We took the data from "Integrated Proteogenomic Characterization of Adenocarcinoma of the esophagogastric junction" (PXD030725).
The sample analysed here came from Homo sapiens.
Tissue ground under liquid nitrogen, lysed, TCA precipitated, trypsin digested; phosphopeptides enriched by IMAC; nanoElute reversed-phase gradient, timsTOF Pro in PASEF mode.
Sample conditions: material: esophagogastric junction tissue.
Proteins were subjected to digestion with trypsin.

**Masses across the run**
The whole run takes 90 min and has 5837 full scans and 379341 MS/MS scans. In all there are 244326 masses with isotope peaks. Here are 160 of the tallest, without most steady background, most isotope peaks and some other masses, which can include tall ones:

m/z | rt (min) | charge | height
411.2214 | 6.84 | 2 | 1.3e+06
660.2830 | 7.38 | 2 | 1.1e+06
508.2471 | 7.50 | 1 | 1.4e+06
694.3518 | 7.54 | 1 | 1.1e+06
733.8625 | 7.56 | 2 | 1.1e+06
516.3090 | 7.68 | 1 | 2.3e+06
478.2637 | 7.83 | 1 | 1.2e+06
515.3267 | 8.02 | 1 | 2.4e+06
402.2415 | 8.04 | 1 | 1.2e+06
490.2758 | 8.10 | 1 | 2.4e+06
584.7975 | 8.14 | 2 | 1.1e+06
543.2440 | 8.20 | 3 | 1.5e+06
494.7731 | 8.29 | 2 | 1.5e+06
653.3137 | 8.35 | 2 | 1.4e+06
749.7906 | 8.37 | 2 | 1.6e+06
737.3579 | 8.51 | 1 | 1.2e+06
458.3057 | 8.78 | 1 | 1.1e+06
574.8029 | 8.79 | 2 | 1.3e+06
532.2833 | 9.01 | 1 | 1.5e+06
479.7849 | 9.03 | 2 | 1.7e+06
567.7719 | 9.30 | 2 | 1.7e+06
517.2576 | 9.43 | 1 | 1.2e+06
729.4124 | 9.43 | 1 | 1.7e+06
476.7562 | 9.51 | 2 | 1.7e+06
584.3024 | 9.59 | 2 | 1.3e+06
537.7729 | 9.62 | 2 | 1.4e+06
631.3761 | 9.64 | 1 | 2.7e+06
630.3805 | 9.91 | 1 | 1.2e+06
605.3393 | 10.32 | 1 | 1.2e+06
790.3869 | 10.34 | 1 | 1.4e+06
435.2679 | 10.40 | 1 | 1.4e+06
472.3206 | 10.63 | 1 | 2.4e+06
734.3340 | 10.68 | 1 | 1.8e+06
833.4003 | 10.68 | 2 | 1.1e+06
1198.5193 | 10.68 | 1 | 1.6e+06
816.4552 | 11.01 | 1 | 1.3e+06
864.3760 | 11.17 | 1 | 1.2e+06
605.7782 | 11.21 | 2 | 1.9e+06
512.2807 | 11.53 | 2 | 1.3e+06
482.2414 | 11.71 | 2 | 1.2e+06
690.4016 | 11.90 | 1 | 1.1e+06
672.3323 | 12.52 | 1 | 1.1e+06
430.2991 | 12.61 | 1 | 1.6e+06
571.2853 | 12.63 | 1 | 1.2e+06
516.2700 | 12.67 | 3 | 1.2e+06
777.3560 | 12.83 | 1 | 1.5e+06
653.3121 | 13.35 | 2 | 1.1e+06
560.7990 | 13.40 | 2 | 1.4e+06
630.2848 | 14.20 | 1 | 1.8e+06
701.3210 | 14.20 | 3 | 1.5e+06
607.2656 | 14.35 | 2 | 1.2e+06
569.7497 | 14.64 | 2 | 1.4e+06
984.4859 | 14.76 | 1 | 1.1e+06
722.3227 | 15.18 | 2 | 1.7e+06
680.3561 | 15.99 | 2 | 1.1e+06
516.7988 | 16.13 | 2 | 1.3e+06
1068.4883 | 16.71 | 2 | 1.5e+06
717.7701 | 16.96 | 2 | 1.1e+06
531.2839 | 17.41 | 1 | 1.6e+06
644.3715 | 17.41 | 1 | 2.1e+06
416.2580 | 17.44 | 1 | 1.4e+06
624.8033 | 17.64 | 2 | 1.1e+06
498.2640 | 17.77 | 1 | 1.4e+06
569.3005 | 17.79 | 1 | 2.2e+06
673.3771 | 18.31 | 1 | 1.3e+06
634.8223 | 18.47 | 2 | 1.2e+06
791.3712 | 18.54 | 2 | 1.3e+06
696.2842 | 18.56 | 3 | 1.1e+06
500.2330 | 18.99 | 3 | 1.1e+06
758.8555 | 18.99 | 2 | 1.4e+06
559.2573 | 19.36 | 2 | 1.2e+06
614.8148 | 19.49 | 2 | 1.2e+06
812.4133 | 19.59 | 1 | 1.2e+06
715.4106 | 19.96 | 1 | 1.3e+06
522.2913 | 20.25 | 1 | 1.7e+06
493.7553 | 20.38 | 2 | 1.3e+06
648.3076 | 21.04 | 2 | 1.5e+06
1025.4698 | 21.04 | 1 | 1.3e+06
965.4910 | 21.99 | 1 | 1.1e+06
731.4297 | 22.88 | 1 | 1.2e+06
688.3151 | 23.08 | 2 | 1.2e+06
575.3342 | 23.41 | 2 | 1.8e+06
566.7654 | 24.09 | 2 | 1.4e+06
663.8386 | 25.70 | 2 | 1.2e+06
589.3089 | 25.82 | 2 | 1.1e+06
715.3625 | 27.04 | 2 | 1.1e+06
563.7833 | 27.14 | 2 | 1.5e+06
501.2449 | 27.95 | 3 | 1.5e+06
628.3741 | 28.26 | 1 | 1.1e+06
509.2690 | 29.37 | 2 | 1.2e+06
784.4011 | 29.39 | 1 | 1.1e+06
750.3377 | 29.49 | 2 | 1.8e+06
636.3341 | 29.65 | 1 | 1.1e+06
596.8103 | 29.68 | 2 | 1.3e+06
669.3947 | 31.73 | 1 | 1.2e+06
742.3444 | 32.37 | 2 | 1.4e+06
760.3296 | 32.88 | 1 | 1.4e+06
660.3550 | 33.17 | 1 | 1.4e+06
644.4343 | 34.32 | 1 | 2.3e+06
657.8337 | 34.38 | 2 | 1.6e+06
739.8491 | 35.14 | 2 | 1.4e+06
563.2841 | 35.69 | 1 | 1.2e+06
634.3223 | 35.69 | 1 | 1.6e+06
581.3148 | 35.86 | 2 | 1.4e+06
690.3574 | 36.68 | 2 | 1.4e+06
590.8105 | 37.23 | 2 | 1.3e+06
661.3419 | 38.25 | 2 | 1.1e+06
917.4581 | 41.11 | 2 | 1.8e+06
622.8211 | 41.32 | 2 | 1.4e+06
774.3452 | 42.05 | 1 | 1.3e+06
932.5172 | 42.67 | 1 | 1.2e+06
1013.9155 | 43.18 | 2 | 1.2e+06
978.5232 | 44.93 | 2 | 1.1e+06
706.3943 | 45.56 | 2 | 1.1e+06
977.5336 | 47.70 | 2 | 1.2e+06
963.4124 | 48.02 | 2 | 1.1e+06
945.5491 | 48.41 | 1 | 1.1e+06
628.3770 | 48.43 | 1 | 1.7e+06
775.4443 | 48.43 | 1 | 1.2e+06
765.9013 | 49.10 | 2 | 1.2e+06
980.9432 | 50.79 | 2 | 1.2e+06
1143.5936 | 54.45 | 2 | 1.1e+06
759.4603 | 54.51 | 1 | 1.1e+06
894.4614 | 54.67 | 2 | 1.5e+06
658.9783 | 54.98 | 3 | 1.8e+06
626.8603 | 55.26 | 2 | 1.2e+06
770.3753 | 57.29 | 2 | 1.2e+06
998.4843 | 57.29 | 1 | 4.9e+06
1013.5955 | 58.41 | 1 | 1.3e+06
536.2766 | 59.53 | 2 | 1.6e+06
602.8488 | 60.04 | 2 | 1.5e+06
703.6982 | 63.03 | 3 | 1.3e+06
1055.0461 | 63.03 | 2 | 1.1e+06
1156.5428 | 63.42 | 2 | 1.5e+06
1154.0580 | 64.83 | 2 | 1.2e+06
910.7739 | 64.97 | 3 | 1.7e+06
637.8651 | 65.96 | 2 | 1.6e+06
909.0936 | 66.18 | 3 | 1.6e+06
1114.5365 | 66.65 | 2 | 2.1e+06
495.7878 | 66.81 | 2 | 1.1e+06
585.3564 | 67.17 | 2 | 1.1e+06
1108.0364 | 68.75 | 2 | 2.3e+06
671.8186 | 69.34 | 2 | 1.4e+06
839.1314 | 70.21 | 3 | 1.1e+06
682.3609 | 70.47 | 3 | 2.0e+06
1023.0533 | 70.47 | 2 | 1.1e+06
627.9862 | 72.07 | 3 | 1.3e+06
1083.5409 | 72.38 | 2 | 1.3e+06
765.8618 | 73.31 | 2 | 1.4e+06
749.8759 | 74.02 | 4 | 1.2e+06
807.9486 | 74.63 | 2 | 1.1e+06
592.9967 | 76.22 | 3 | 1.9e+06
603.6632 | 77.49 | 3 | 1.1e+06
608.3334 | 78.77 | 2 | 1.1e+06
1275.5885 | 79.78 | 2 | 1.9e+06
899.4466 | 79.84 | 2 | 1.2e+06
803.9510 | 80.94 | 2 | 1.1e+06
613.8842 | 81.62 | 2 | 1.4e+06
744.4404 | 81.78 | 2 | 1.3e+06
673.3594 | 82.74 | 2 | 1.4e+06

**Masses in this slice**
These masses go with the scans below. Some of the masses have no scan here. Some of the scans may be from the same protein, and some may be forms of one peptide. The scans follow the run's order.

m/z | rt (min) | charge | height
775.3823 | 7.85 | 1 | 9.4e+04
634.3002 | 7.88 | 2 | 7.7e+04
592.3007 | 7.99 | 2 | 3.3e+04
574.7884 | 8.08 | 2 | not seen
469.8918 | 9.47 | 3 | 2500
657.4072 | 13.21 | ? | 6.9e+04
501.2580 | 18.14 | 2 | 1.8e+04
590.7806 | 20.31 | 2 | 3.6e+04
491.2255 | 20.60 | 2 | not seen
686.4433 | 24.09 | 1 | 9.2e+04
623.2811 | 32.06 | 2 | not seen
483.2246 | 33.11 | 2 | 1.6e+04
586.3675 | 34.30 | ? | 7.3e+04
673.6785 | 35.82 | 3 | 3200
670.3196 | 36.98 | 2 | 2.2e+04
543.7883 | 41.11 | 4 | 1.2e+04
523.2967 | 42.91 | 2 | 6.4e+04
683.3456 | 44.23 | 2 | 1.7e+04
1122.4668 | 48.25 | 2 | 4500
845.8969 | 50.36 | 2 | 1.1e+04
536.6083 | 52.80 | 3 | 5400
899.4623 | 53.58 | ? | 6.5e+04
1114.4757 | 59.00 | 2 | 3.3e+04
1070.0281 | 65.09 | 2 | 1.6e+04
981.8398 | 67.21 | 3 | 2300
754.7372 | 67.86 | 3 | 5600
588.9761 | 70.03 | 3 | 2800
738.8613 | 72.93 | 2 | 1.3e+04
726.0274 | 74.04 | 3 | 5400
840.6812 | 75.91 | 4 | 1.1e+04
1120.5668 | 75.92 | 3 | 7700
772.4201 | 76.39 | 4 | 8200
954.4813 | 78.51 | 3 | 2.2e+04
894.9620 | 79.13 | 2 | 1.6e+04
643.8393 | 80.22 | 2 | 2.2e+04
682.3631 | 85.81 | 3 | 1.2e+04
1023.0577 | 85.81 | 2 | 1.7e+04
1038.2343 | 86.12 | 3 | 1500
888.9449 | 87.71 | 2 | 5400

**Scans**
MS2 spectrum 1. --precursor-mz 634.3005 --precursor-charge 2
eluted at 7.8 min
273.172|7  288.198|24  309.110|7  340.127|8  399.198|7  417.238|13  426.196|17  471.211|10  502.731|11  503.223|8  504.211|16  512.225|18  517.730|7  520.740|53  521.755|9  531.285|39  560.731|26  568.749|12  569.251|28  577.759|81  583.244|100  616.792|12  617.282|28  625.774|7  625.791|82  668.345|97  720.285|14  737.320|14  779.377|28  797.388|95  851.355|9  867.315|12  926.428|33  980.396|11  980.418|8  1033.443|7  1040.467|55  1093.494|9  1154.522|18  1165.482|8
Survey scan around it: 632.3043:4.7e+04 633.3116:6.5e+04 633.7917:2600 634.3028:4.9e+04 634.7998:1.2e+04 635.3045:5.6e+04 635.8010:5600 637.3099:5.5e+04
Call: LNNEEHNELR [0.99]
Annotated peaks: 583.244: b5-NH3, 668.345: y5, 797.388: y6, 625.791: prec-NH3^2, 577.759: y9^2, 1040.467: y8, 520.740: y8^2, 531.285: y4, 926.428: y7, 569.251: y9-NH3^2, 779.377: y6-H2O, 288.198: y2, 512.225: y8-NH3^2, 1154.522: y9, 737.320: b6, 720.285: b6-NH3, 417.238: y3, 568.749: y9-H2O^2, 980.396: b8, 471.211: b4, 851.355: b7, 1093.494: b9, 399.198: y6^2

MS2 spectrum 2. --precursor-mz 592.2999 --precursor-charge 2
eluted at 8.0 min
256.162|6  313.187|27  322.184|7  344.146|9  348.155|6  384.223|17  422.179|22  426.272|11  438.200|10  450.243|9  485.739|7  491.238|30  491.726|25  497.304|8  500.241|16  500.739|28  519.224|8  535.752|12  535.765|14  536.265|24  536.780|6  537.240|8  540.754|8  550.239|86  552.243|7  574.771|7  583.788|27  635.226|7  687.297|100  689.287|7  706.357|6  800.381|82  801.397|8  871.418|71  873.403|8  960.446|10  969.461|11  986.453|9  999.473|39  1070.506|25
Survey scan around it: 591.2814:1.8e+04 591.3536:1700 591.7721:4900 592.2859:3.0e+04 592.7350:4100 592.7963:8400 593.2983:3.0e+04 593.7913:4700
Call: LAQALHQC[Carbamidomethyl]SR [0.99]
Annotated peaks: 687.297: y5, 550.239: y4, 800.381: y6, 871.418: y7, 999.473: y8, 491.238: y8-H2O^2, 583.788: prec-NH3^2, 313.187: b3, 491.726: y8-NH3^2, 1070.506: y9, 422.179: y3, 384.223: b4, 500.241: y8^2, 535.765: y9^2, 450.243: internal-QALH, 497.304: b5, 322.184: internal-ALH

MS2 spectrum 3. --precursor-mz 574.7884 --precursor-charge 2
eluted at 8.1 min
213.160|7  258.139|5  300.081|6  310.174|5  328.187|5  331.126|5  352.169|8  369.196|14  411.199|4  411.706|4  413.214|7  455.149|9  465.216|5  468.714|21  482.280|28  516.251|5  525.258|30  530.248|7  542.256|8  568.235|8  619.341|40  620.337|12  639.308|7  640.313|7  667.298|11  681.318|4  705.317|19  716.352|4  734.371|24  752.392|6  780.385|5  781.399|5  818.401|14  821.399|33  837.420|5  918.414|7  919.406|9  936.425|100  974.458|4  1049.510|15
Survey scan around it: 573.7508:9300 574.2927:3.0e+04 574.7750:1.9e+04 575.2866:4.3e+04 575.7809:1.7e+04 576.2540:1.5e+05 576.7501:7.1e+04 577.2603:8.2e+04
Call: VIDSDHLGHR [0.99]
Annotated peaks: 936.425: y8, 619.341: y5, 821.399: y7, 525.258: y9^2, 482.280: y4, 734.371: y6, 468.714: y8^2, 1049.510: y9, 369.196: y3, 667.298: b6, 919.406: y8-NH3, 455.149: internal-DSDH, 352.169: y3-NH3, 918.414: y8-H2O, 213.160: b2, 530.248: b5, 639.308: a6, 752.392: a7, 516.251: y9-H2O^2, 780.385: b7, 837.420: b8, 328.187: b3, 310.174: y5^2, 974.458: b9, 716.352: y6-H2O, 411.199: y7^2

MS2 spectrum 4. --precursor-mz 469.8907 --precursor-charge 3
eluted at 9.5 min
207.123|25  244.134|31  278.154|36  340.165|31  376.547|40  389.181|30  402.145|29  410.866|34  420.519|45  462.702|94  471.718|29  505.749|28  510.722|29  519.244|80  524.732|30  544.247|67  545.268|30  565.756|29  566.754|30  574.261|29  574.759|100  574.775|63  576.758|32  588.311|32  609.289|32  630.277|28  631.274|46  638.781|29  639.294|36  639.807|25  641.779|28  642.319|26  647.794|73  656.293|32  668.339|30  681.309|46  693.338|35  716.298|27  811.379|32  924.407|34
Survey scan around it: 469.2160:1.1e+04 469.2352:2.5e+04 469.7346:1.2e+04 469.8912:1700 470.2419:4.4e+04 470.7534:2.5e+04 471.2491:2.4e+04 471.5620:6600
Call: LEQLDQHHEMK [0.99]
Annotated peaks: 574.759: y9-NH3^2, 462.702: y7^2, 519.244: y8^2, 647.794: y10^2, 544.247: y4, 631.274: b10^2, 681.309: y5, 278.154: y2, 639.294: y10-NH3^2, 924.407: y7, 389.181: y3-H2O, 574.261: y9-H2O^2, 565.756: b9^2, 638.781: y10-H2O^2

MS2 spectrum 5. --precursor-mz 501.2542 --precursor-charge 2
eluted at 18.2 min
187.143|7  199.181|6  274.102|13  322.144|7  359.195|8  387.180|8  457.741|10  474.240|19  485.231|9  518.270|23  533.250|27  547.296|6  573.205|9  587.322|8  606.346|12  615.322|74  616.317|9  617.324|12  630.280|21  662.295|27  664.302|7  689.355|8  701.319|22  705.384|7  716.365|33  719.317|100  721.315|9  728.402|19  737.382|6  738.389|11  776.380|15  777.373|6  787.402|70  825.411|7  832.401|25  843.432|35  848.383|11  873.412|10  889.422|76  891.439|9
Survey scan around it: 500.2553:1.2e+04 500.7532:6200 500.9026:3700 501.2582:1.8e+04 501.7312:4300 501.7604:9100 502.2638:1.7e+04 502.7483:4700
Call: SADLPHSFK [0.99]
Annotated peaks: 615.322: y5, 843.432: y7, 518.270: y4, 728.402: y6, 274.102: b3, 457.741: y8^2

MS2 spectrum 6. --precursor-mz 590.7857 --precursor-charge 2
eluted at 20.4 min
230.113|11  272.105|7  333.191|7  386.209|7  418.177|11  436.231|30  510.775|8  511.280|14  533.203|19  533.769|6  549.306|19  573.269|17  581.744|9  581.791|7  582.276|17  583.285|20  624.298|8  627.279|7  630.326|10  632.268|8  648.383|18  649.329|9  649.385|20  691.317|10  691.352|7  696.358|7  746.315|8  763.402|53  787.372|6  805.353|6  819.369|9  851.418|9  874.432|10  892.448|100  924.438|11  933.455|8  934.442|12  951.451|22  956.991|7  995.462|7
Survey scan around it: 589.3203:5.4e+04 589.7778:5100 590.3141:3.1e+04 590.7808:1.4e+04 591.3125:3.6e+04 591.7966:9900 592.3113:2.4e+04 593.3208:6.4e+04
Call: C[Carbamidomethyl]KEDVIFNR [0.99]
Annotated peaks: 892.448: y7, 763.402: y6, 436.231: y3, 549.306: y4, 533.203: b4, 648.383: y5, 582.276: prec-NH3^2, 418.177: b3, 874.432: y7-H2O, 510.775: y8^2, 632.268: b5, 581.791: prec-H2O^2, 272.105: b2-NH3

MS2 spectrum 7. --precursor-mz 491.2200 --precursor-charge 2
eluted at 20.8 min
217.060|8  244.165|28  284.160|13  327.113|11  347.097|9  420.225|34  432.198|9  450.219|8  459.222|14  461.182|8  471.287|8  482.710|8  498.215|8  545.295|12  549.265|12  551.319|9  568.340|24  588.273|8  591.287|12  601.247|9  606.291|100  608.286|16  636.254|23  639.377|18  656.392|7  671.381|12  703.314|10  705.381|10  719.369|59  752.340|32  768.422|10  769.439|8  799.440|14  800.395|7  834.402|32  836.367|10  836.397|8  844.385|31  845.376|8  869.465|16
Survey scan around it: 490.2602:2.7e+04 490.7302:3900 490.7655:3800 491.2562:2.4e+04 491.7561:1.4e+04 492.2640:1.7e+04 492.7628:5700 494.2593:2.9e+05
Call: M[Oxidation]DLGEC[Carbamidomethyl]LK [0.99]
Annotated peaks: 606.291: y5, 719.369: y6, 420.225: y3, 834.402: y7, 459.222: prec-CH4SO^2, 549.265: y4, 347.097: internal-GEC[Carbamidomethyl], 588.273: y5-H2O, 482.710: prec-NH3^2, 498.215: b5-CH4SO

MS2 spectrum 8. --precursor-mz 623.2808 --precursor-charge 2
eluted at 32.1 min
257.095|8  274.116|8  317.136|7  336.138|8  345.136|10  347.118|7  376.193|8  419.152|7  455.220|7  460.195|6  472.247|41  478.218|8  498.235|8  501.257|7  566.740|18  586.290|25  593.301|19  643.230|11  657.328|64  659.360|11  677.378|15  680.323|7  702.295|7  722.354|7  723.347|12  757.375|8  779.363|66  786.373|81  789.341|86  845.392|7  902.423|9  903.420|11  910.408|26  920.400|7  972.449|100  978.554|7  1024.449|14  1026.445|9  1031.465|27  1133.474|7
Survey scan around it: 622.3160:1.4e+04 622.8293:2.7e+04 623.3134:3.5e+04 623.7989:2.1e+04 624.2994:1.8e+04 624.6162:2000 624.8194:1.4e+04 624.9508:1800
Call: LC[Carbamidomethyl]WEANPEAR [0.99]
Annotated peaks: 972.449: y8, 786.373: y7, 657.328: y6, 472.247: y4, 586.290: y5, 566.740: y9^2, 274.116: b2, 478.218: y8-NH3^2, 347.118: internal-C[Carbamidomethyl]W, 455.220: y4-NH3, 460.195: b3

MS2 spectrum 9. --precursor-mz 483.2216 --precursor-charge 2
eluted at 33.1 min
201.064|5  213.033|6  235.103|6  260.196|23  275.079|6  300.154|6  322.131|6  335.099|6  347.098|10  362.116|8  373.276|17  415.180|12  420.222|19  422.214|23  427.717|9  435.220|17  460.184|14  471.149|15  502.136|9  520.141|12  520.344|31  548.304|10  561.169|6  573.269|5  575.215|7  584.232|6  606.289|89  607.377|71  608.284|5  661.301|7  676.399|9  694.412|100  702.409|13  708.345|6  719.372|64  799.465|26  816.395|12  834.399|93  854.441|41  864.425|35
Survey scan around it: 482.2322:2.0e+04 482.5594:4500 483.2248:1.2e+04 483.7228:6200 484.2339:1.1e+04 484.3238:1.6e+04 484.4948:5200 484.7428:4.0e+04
Compared with scan 7, this peptide measures about 16.00 Da lighter. The peaks in common include that scan's y3, y5, y6 and y7.
Call: MDLGEC[Carbamidomethyl]LK [0.99]
Annotated peaks: 834.399: y7, 606.289: y5, 719.372: y6, 260.196: y2, 420.222: y3, 460.184: internal-LGEC[Carbamidomethyl], 816.395: y7-H2O, 415.180: internal-DLGE, 347.098: internal-GEC[Carbamidomethyl], 300.154: internal-LGE

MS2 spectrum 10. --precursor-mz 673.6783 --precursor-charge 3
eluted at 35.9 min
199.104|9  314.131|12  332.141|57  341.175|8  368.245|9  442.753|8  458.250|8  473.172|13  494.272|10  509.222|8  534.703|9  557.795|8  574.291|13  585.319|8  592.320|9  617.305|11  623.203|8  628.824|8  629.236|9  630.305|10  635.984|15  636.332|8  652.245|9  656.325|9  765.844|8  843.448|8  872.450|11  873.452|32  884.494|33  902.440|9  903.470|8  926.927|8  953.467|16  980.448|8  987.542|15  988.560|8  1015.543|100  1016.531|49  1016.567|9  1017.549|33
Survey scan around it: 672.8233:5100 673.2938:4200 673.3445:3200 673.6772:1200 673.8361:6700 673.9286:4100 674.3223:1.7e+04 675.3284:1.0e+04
Call: IC[Carbamidomethyl]GSLTLQHHMLEPVQR [0.60] / none of these [0.40]
Annotated peaks: 873.452: b8, 953.467: y16^2, 635.984: y16^3, 574.291: b10^2, 872.450: y7, 628.824: y10-H2O^2

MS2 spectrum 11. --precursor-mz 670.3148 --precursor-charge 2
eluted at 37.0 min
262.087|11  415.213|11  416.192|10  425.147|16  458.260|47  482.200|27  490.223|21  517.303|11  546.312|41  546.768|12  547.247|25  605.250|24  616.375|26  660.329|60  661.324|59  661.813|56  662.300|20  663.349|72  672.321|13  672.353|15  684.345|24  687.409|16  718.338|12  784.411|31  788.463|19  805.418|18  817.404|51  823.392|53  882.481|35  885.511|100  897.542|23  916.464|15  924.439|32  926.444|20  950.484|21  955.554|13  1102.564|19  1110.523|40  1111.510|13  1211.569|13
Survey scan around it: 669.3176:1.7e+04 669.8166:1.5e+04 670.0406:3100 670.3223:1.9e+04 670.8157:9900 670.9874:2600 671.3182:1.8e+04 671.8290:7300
Call: QTWTYLQDER [0.99]
Annotated peaks: 660.329: y5, 823.392: y6, 1110.523: y8, 924.439: y7, 547.247: y4, 1211.569: y9, 416.192: b3
Probably mixed in: C[Carbamidomethyl]TYVVLDEADR (2+), giving 262.087: b2, 425.147: b3, 490.223: y4, 605.250: y5, 718.338: y6, 817.404: y7

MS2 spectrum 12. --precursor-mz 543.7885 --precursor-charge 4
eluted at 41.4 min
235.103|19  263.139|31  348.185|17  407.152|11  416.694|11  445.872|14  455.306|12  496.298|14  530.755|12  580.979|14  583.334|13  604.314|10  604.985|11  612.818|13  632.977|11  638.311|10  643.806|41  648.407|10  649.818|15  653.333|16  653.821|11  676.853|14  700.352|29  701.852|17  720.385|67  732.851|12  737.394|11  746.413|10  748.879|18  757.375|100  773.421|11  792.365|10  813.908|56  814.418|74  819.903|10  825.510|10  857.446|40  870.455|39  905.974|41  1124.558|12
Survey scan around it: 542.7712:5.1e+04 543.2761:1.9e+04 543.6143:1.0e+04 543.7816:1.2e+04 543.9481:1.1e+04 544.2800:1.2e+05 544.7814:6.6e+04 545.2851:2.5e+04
Call: VVYALLNLYEHHHSAHLR [0.98]
Annotated peaks: 757.375: y12^2, 720.385: y6, 813.908: y13^2, 643.806: y10^2, 905.974: y15^2, 857.446: y7, 870.455: y14^2, 263.139: internal-VY, 700.352: y11^2, 496.298: y4, 583.334: y5, 604.314: y15^3

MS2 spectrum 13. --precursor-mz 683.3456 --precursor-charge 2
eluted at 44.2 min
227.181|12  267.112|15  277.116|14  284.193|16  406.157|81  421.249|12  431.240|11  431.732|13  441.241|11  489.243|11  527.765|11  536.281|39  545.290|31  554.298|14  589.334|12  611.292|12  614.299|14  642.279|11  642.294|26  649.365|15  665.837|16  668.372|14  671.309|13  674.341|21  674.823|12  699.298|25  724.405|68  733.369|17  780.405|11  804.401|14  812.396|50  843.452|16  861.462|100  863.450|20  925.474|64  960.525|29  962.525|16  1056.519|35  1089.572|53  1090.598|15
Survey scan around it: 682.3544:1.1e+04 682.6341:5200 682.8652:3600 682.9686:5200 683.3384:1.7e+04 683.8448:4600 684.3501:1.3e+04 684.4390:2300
Call: FEEVHGILMYK [0.99]
Annotated peaks: 861.462: y7, 406.157: b3, 724.405: y6, 925.474: b8, 1089.572: y9, 812.396: b7, 536.281: y9-H2O^2, 1056.519: b9, 545.290: y9^2, 960.525: y8, 642.294: b5, 699.298: b6, 674.341: prec-H2O^2, 554.298: y4, 277.116: b2, 671.309: a6, 674.823: prec-NH3^2, 431.240: y7^2

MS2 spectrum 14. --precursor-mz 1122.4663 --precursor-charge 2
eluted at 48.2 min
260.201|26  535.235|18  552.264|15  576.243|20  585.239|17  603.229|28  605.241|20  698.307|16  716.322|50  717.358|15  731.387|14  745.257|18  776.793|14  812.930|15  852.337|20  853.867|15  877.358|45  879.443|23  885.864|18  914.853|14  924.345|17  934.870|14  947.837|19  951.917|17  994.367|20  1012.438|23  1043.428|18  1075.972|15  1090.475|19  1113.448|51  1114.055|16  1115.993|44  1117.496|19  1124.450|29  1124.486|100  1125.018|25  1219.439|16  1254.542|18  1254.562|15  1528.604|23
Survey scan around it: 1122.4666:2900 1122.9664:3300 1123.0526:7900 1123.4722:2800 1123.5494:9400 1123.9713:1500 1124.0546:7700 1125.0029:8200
Call: GTWEELC[Carbamidomethyl]NSC[Carbamidomethyl]EM[Oxidation]ENEVLK [0.90]
Annotated peaks: 1113.448: prec-H2O^2, 716.322: b6, 877.358: y14-NH3^2, 260.201: y2, 1528.604: y12, 1043.428: y16^2, 1254.542: y10, 885.864: y14^2, 585.239: b5-H2O, 698.307: b6-H2O, 1219.439: b10-H2O, 853.867: y14-CH4SO^2, 731.387: y6

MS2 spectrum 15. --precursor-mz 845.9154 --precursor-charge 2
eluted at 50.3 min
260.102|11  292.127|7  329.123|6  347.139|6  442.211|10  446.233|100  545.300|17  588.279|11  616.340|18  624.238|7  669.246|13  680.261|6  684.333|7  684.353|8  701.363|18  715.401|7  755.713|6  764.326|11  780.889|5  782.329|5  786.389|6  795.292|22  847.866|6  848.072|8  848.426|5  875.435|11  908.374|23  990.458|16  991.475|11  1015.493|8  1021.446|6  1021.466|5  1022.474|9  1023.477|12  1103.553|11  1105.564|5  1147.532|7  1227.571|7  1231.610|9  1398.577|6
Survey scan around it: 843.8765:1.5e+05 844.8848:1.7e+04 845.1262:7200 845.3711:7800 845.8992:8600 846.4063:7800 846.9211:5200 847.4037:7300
Call: MQSLQLDC[Carbamidomethyl]VAVPSSR [0.99]
Annotated peaks: 446.233: y4, 616.340: y6, 701.363: b6, 545.300: y5, 990.458: y9, 588.279: b5, 1103.553: y10, 260.102: b2, 875.435: y8, 442.211: b4-H2O, 1231.610: y11, 715.401: y7, 684.333: b6-NH3, 1227.571: b11-H2O, 347.139: b3, 329.123: b3-H2O
Probably mixed in: YQDDFLLDESEC[Carbamidomethyl]R (2+), giving 292.127: b2, 669.246: b5, 680.261: y5, 782.329: b6, 795.292: y6, 908.374: y7, 1398.577: y11

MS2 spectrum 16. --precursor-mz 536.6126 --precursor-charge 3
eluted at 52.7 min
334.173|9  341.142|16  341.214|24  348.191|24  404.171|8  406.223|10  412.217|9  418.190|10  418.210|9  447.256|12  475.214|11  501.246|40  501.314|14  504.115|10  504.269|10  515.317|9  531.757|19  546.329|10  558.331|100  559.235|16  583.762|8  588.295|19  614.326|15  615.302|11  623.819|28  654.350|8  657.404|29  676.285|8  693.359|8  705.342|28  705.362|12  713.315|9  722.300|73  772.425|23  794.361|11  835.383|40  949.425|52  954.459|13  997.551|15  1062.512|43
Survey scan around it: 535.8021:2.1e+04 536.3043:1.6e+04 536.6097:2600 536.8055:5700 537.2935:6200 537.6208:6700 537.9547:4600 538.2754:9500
Compared with scan 12, the neutral mass is about 564.31 Da lighter. Shifted by that mass, divided by the ion's charge: scan 12's y11^2 to 418.190 (y6^2 here), y12^2 to 475.214 (y7^2 here), y13^2 to 531.757 (y8^2 here), y14^2 to 588.295 (y9^2 here), y15^2 to 623.819 (y10^2 here).
Call: VVYALLNLYEHHH [0.99]
Annotated peaks: 722.300: y5, 949.425: y7, 1062.512: y8, 835.383: y6, 705.342: y11^2, 623.819: y10^2, 348.191: internal-YAL, 531.757: y8^2, 588.295: y9^2, 559.235: y4, 447.256: internal-VYAL, 615.302: y10-NH3^2, 475.214: y7^2, 418.190: y6^2, 546.329: b5, 334.173: internal-VYA

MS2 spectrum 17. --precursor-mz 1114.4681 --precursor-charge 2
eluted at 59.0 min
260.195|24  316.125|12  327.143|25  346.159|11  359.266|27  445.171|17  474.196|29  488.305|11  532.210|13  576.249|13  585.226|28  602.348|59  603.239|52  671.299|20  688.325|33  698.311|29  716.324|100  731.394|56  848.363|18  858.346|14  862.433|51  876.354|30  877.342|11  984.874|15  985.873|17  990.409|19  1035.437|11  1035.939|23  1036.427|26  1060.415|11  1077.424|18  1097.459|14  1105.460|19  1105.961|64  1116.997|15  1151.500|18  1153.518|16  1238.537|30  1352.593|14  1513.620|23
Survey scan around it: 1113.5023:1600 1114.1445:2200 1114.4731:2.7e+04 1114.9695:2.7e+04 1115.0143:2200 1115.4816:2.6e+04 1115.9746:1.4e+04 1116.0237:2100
Compared with scan 14, this peptide measures about 16.00 Da lighter. The peaks in common include that scan's b6, y2 and y6. Moved by the same mass, divided by the ion's charge: scan 14's y10 to 1238.537, y16^2 to 1035.437.
Call: GTWEELC[Carbamidomethyl]NSC[Carbamidomethyl]EMENEVLK [0.99]
Annotated peaks: 716.324: b6, 1105.961: prec-NH3^2, 602.348: y5, 731.394: y6, 603.239: b5, 862.433: y7, 688.325: a6, 1238.537: y10, 876.354: b7, 698.311: b6-H2O, 474.196: b4, 585.226: b5-H2O, 359.266: y3, 327.143: b3-H2O, 260.195: y2, 1035.939: y16^2 isotope, 1105.460: prec-H2O^2, 990.409: b8, 1151.500: y9, 1077.424: b9, 848.363: a7, 445.171: internal-WEE, 1352.593: y11, 858.346: b7-H2O, 532.210: internal-EELC[Carbamidomethyl], 576.249: y9^2, 1035.437: y16^2, 1060.415: b9-NH3, 488.305: y4

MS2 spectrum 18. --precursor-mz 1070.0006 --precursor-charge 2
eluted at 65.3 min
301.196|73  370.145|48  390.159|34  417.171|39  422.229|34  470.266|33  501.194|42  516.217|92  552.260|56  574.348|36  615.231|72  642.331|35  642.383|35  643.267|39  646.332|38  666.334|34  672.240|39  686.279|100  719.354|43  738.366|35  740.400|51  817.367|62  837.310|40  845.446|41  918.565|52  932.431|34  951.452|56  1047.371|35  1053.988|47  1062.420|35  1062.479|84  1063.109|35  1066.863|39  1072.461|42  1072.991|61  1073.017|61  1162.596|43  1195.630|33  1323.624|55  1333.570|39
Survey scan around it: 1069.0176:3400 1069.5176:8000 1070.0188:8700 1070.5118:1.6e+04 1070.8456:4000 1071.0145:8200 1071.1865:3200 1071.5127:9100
Call: EPYENAIC[Carbamidomethyl]EQQLIMC[Carbamidomethyl]IK [0.60] / none of these [0.40]
Annotated peaks: 686.279: b6-H2O, 615.231: b5-H2O, 817.367: b7, 1162.596: y9, 501.194: b4-H2O, 390.159: b3

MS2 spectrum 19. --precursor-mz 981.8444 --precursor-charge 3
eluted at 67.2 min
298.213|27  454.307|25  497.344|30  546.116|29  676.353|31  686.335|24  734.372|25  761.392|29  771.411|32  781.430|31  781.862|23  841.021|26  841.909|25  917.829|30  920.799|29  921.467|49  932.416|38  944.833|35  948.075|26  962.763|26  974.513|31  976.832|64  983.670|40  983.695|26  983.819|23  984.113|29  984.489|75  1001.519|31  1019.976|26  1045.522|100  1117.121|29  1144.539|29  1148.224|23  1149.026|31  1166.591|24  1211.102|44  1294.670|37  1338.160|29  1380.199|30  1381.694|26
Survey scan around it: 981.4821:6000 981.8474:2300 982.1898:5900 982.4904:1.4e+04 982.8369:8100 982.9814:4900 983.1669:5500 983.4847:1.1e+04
Call: LAINLSSGVSGAGGTVHQPGFIVVETNYR [0.60] / none of these [0.40]
Annotated peaks: 1294.670: y11, 771.411: y13-H2O^2, 1001.519: y19^2, 1380.199: y27^2, 761.392: b17^2, 298.213: b3, 1166.591: y23^2

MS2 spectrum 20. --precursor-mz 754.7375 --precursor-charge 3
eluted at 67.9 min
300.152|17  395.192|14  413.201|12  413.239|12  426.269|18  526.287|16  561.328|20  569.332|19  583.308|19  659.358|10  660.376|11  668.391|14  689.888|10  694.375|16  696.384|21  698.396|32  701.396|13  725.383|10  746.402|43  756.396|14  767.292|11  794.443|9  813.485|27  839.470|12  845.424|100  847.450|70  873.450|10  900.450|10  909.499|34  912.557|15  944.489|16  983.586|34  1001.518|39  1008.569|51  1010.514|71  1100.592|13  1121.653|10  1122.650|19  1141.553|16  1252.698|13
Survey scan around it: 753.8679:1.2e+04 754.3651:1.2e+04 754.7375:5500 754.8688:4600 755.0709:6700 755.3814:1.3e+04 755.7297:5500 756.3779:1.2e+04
Call: SKPLPSDIAVIMYTSGSTGLPK [0.90]
Annotated peaks: 1010.514: y10, 847.450: y9, 1008.569: b10, 746.402: y8, 1001.518: b20-NH3^2, 909.499: b9, 561.328: b11^2, 583.308: internal-PSDIAV, 426.269: b4, 300.152: internal-DIA, 1141.553: y11, 1252.698: b12, 413.201: internal-LPSD, 1121.653: b11, 725.383: b7

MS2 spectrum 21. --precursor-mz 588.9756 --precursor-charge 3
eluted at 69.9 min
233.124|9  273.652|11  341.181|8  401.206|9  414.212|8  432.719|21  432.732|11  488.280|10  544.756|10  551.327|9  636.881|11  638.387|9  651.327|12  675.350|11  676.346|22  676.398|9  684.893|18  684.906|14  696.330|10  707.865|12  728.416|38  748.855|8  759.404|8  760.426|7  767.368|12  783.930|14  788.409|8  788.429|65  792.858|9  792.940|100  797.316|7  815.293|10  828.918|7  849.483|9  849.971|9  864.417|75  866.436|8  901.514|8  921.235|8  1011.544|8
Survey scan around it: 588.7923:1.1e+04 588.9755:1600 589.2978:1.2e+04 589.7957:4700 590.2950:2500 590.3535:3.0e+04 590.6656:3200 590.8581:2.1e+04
Call: THLPPELLPASFWEK [0.90]
Annotated peaks: 864.417: y7, 788.429: b7, 432.719: y7^2, 767.368: y6, 273.652: b5^2, 675.350: b6, 696.330: y5, 901.514: b8

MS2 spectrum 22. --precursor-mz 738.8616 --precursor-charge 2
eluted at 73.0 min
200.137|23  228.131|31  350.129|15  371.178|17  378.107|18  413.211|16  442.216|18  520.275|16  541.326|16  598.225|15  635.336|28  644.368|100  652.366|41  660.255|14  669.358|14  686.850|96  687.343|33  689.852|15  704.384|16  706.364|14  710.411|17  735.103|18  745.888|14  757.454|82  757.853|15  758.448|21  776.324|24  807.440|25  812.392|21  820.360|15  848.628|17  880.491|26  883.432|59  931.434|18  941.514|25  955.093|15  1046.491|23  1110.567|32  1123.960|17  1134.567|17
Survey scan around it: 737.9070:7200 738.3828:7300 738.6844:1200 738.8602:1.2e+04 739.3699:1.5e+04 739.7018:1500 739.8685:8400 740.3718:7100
Call: NLPLVDNIC[Carbamidomethyl]AYAN [0.60] / none of these [0.40]
Annotated peaks: 652.366: b6, 1110.567: b10, 228.131: b2, 635.336: b6-NH3, 200.137: a2, 350.129: y3-NH3, 598.225: y5

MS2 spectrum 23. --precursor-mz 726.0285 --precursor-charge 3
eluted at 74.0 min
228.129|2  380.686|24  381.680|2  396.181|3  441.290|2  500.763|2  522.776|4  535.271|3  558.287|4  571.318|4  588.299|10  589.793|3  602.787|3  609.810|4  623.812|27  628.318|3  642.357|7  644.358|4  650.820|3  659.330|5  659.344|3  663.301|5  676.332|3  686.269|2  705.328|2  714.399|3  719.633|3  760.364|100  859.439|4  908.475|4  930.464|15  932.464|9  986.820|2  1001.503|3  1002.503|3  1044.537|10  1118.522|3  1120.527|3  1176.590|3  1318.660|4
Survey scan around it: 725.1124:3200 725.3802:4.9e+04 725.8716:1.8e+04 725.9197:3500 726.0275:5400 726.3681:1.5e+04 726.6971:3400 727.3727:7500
Call: GDTSMLKPTLMAAVPEIMDR [0.90]
Annotated peaks: 760.364: y6, 623.812: b12^2, 380.686: y6^2, 930.464: y8, 588.299: b11^2, 1044.537: b10, 663.301: y5, 659.330: b13^2, 522.776: b10^2, 908.475: y16^2, 859.439: y7, 1002.503: y18^2, 650.820: b13-NH3^2, 1001.503: y9

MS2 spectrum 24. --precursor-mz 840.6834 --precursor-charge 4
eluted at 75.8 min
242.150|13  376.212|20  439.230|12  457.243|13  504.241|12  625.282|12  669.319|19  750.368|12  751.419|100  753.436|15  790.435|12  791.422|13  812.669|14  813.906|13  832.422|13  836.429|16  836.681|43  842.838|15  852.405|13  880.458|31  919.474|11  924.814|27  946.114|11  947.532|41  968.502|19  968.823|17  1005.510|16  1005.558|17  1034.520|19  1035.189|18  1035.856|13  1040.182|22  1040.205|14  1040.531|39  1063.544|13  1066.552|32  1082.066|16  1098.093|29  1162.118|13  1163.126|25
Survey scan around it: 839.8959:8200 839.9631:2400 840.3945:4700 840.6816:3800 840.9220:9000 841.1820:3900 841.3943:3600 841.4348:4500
Call: LQSQMSGQQLVEQSHVVLSTLWEPHITQR [0.90]
Annotated peaks: 751.419: y6, 836.681: prec-NH3^4 isotope, 1040.531: b19^2, 1066.552: y8, 880.458: y7, 924.814: y24^3, 376.212: y6^2, 968.502: y25^3, 1082.066: b20-H2O^2, 836.429: prec-NH3^4, 1040.205: y27^3, 242.150: b2, 457.243: b4, 791.422: y20^3, 439.230: b4-H2O, 790.435: y13^2

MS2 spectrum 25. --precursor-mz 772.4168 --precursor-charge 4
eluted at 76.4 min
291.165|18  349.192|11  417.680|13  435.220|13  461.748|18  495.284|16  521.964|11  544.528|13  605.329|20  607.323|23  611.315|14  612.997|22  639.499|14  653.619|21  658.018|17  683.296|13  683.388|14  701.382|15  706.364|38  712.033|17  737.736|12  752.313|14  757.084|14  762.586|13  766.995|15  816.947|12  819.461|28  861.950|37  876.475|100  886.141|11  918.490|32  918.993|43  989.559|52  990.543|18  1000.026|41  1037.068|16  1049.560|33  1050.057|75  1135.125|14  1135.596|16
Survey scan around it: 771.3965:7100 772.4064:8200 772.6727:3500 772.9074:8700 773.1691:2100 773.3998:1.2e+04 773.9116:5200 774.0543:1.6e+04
Call: LLRPPYERPELPTC[Carbamidomethyl]LYVIGLTGISGSGK [0.90]
Annotated peaks: 876.475: y10, 1050.057: b17^2 isotope, 989.559: y11, 918.993: b15^2 isotope, 1000.026: b16^2, 706.364: y8, 861.950: b14^2, 1049.560: b17^2, 918.490: b15^2, 819.461: y9, 605.329: y7, 291.165: y3, 495.284: y11^2, 435.220: y5, 737.736: b18^3

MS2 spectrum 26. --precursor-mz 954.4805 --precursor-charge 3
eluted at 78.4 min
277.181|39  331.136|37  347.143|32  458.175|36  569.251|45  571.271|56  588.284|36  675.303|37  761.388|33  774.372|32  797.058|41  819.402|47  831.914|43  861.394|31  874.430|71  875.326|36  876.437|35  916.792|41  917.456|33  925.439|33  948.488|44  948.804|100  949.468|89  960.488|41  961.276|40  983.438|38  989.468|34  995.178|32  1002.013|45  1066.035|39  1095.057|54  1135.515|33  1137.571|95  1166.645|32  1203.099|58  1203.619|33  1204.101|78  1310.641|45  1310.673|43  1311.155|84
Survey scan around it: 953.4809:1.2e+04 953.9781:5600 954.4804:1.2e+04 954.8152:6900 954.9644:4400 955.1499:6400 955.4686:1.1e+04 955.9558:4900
Call: LQSQMSGQQLVEQSHVVLSTLWEPH [0.40] / IQC[Carbamidomethyl]SVSALNQGQVWIGGRITGSGRC[Carbamidomethyl]R via the M+1 peak [0.10] / none of these [0.50]
Annotated peaks for the first candidate: 948.804: prec-NH3^3, 1137.571: y20^2, 1203.099: y21^2, 1310.641: y23^2, 948.488: prec-H2O^3, 675.303: b6, 588.284: b5

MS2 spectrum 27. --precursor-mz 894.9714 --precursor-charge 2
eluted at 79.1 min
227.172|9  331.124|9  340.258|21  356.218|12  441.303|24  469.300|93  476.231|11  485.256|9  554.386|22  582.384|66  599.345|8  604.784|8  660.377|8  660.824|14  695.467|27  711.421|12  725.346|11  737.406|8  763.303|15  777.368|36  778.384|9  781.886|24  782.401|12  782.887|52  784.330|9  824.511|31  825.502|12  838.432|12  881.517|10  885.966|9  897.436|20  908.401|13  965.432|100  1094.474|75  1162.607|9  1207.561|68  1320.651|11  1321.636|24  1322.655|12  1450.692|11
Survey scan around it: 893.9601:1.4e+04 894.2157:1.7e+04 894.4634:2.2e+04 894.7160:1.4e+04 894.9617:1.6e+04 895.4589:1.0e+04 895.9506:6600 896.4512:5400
Call: IILEIIEGMC[Carbamidomethyl]YLHGK [0.99]
Annotated peaks: 965.432: y8, 469.300: b4, 1094.474: y9, 1207.561: y10, 582.384: b5, 777.368: y6, 824.511: b7, 695.467: b6, 441.303: a4, 781.886: y13^2, 554.386: a5, 340.258: b3, 660.824: y11^2, 908.401: y7, 356.218: internal-ILE, 838.432: y14^2, 725.346: y12^2, 1320.651: y11, 885.966: prec-H2O^2, 227.172: b2, 485.256: internal-EIIE

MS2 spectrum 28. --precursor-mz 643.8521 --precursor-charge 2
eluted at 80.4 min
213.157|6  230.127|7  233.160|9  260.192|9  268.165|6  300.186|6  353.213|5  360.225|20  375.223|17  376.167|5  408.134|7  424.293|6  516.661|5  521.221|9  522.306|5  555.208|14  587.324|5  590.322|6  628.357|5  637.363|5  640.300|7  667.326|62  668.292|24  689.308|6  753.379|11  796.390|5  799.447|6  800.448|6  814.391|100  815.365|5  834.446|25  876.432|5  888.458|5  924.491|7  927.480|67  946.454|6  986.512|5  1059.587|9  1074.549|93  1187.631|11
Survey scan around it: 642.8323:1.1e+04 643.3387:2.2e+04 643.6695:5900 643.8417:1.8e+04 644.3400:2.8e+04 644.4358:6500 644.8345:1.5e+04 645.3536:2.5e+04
Call: VLFLFYEDLK [0.99]
Annotated peaks: 814.391: y6, 1074.549: y8, 927.480: y7, 667.326: y5, 360.225: b3, 375.223: y3, 555.208: internal-FYED, 1187.631: y9, 260.192: y2, 521.221: internal-YEDL, 213.157: b2, 796.390: y6-H2O

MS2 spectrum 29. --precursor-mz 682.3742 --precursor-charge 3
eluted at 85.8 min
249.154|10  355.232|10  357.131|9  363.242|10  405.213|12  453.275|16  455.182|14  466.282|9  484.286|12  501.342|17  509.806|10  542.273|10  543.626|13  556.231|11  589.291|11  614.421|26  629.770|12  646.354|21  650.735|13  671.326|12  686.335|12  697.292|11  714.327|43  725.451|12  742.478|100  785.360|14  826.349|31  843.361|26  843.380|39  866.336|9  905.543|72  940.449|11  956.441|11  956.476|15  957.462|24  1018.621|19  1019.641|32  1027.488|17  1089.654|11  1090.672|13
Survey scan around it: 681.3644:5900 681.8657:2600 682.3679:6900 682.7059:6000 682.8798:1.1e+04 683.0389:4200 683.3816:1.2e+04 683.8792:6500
Call: LENDLEELALYQIQLLK [0.99]
Annotated peaks: 742.478: y6, 905.543: y7, 714.327: b6, 843.380: b7, 826.349: b7-NH3, 614.421: y5, 1018.621: y8, 1027.488: b9, 501.342: y4, 453.275: y7^2, 455.182: b4-NH3, 405.213: internal-LYQ, 686.335: a6, 725.451: y6-NH3, 1089.654: y9, 697.292: b6-NH3, 956.441: b8, 355.232: internal-IQL

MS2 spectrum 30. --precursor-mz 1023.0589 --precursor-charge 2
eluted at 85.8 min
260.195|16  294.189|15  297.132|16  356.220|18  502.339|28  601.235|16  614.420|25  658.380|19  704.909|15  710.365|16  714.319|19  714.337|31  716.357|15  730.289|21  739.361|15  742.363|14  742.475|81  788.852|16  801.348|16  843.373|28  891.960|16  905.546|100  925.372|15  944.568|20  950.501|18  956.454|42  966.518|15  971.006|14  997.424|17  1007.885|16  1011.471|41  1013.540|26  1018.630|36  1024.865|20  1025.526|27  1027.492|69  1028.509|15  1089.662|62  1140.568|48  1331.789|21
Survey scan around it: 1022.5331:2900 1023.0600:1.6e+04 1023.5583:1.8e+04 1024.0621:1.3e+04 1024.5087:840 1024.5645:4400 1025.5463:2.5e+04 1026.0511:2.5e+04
Same neutral mass as scan 29, at another charge and at about the same time. Shared peaks include that scan's b7, b8, b9, y5, y6, y7, y8 and y9.
Call: LENDLEELALYQIQLLK [0.99]
Annotated peaks: 905.546: y7, 742.475: y6, 1027.492: b9, 1089.662: y9, 1140.568: b10, 956.454: b8, 1018.630: y8, 714.337: b6, 843.373: b7, 614.420: y5, 1331.789: y11, 260.195: y2, 966.518: y16^2

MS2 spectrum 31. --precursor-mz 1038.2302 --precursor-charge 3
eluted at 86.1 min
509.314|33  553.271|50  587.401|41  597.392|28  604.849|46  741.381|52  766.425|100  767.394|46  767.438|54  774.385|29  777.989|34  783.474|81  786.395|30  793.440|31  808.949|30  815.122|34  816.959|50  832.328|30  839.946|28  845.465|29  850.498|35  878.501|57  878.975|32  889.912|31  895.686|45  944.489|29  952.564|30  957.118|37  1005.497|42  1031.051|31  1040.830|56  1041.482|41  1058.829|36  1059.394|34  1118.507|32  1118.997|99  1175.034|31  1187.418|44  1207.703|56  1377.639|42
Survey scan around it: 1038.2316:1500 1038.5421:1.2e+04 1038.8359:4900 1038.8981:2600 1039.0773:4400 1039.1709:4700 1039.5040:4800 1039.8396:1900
Call: LASVLLYSDYGIGEVPVEPLDVPLPSTIR [0.60] / none of these [0.40]
Annotated peaks: 783.474: y7, 1207.703: y11, 597.392: b6

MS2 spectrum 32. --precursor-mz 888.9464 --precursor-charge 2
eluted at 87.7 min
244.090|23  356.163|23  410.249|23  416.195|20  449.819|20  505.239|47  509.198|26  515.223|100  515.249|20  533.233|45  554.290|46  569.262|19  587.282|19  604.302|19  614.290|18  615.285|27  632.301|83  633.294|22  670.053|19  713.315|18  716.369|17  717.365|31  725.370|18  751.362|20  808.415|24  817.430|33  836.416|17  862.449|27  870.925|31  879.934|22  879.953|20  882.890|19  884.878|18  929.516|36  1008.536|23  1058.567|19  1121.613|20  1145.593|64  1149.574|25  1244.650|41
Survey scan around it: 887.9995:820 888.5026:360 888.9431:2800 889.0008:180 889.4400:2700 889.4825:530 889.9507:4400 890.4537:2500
Call: SGTTWVSEIVYMIYK [0.90]
Annotated peaks: 515.223: b5-H2O, 632.301: b6, 1145.593: y9, 505.239: a5, 554.290: y4, 533.233: b5, 1244.650: y10, 929.516: y7, 717.365: y5, 808.415: y13-NH3^2, 879.934: prec-H2O^2, 1058.567: y8, 614.290: b6-H2O, 836.416: y14-H2O^2

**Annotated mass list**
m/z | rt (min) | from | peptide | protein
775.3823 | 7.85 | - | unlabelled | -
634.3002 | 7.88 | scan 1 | LNNEEHNELR | RIPK1
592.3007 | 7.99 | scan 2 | LAQALHQC[Carbamidomethyl]SR | RIPK1
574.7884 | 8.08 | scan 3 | VIDSDHLGHR | COASY
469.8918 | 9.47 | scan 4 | LEQLDQHHEMK | FGD4
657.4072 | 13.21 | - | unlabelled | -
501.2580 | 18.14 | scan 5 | SADLPHSFK | FGD4
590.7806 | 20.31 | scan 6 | C[Carbamidomethyl]KEDVIFNR | SULT1E1
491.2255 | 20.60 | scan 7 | M[Oxidation]DLGEC[Carbamidomethyl]LK | LUC7L2
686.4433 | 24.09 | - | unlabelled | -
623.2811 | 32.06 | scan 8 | LC[Carbamidomethyl]WEANPEAR | RIPK1
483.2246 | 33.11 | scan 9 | MDLGEC[Carbamidomethyl]LK | LUC7L2
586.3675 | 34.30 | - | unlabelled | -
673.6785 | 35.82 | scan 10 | IC[Carbamidomethyl]GSLTLQHHMLEPVQR (uncertain) | FGD4, if the peptide is right
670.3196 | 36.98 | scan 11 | QTWTYLQDER | LSS
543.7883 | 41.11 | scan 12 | VVYALLNLYEHHHSAHLR | LSS
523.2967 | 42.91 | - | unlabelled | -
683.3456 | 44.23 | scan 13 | FEEVHGILMYK | SULT1E1
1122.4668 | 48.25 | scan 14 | GTWEELC[Carbamidomethyl]NSC[Carbamidomethyl]EM[Oxidation]ENEVLK | ACSL3
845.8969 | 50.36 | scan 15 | MQSLQLDC[Carbamidomethyl]VAVPSSR | RIPK1
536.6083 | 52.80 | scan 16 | VVYALLNLYEHHH | LSS
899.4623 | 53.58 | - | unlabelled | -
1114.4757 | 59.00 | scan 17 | GTWEELC[Carbamidomethyl]NSC[Carbamidomethyl]EMENEVLK | ACSL3
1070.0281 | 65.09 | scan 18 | EPYENAIC[Carbamidomethyl]EQQLIMC[Carbamidomethyl]IK (uncertain) | RIPK1, if the peptide is right
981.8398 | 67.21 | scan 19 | LAINLSSGVSGAGGTVHQPGFIVVETNYR (uncertain) | GTF2H4, if the peptide is right
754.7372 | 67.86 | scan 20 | SKPLPSDIAVIMYTSGSTGLPK | ACSL3
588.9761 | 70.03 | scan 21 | THLPPELLPASFWEK | SULT1E1
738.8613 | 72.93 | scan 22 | NLPLVDNIC[Carbamidomethyl]AYAN (uncertain) | ACSL3, if the peptide is right
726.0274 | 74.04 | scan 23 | GDTSMLKPTLMAAVPEIMDR | ACSL3
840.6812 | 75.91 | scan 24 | LQSQMSGQQLVEQSHVVLSTLWEPHITQR | COASY
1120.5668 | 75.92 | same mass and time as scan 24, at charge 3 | LQSQMSGQQLVEQSHVVLSTLWEPHITQR | COASY
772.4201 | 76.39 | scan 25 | LLRPPYERPELPTC[Carbamidomethyl]LYVIGLTGISGSGK | COASY
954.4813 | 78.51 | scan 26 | LQSQMSGQQLVEQSHVVLSTLWEPH (only a guess) | COASY, if the peptide is right
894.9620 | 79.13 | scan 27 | IILEIIEGMC[Carbamidomethyl]YLHGK | RIPK1
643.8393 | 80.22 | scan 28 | VLFLFYEDLK | SULT1E1
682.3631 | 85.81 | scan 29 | LENDLEELALYQIQLLK | COASY
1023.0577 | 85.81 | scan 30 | LENDLEELALYQIQLLK | COASY
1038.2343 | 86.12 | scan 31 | LASVLLYSDYGIGEVPVEPLDVPLPSTIR (uncertain) | COASY, if the peptide is right
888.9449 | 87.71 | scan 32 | SGTTWVSEIVYMIYK | SULT1E1

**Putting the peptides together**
- Scans 1, 2, 8, 15 and 27: 5 peptides of Receptor-interacting serine/threonine-protein kinase 1 (RIPK1, Q13546). These scans cover residues 118-132, 168-177, 266-275, 318-332 and 649-658 of its 671 residues. Scan 18 may belong here too.
- Scans 3, 24, 25, 29 and 30: 4 peptides of Bifunctional coenzyme A synthase (COASY, Q13057). These scans cover residues 303-319, 344-371, 385-394 and 515-543 of its 564 residues. Scans 26 and 31 may belong here too.
- Scans 4 and 5: 2 peptides of FYVE, RhoGEF and PH domain-containing protein 4 (FGD4, Q96M96). These scans cover residues 190-200 and 702-710 of its 766 residues. Scan 10 may belong here too.
- Scans 6, 13, 21, 28 and 32: 5 peptides of Sulfotransferase 1E1 (SULT1E1, P49888). These scans cover residues 11-21, 48-62, 69-77, 106-120 and 187-196 of its 294 residues.
- Scans 11, 12 and 16: 3 peptides of Lanosterol synthase (LSS, P48449). These scans cover residues 34-43 and 295-312 of its 732 residues.
- Scans 14, 17, 20 and 23: 3 peptides of Fatty acid CoA ligase Acsl3 (ACSL3, O95573). These scans cover residues 274-295, 370-389 and 643-660 of its 720 residues. Scan 22 may belong here too.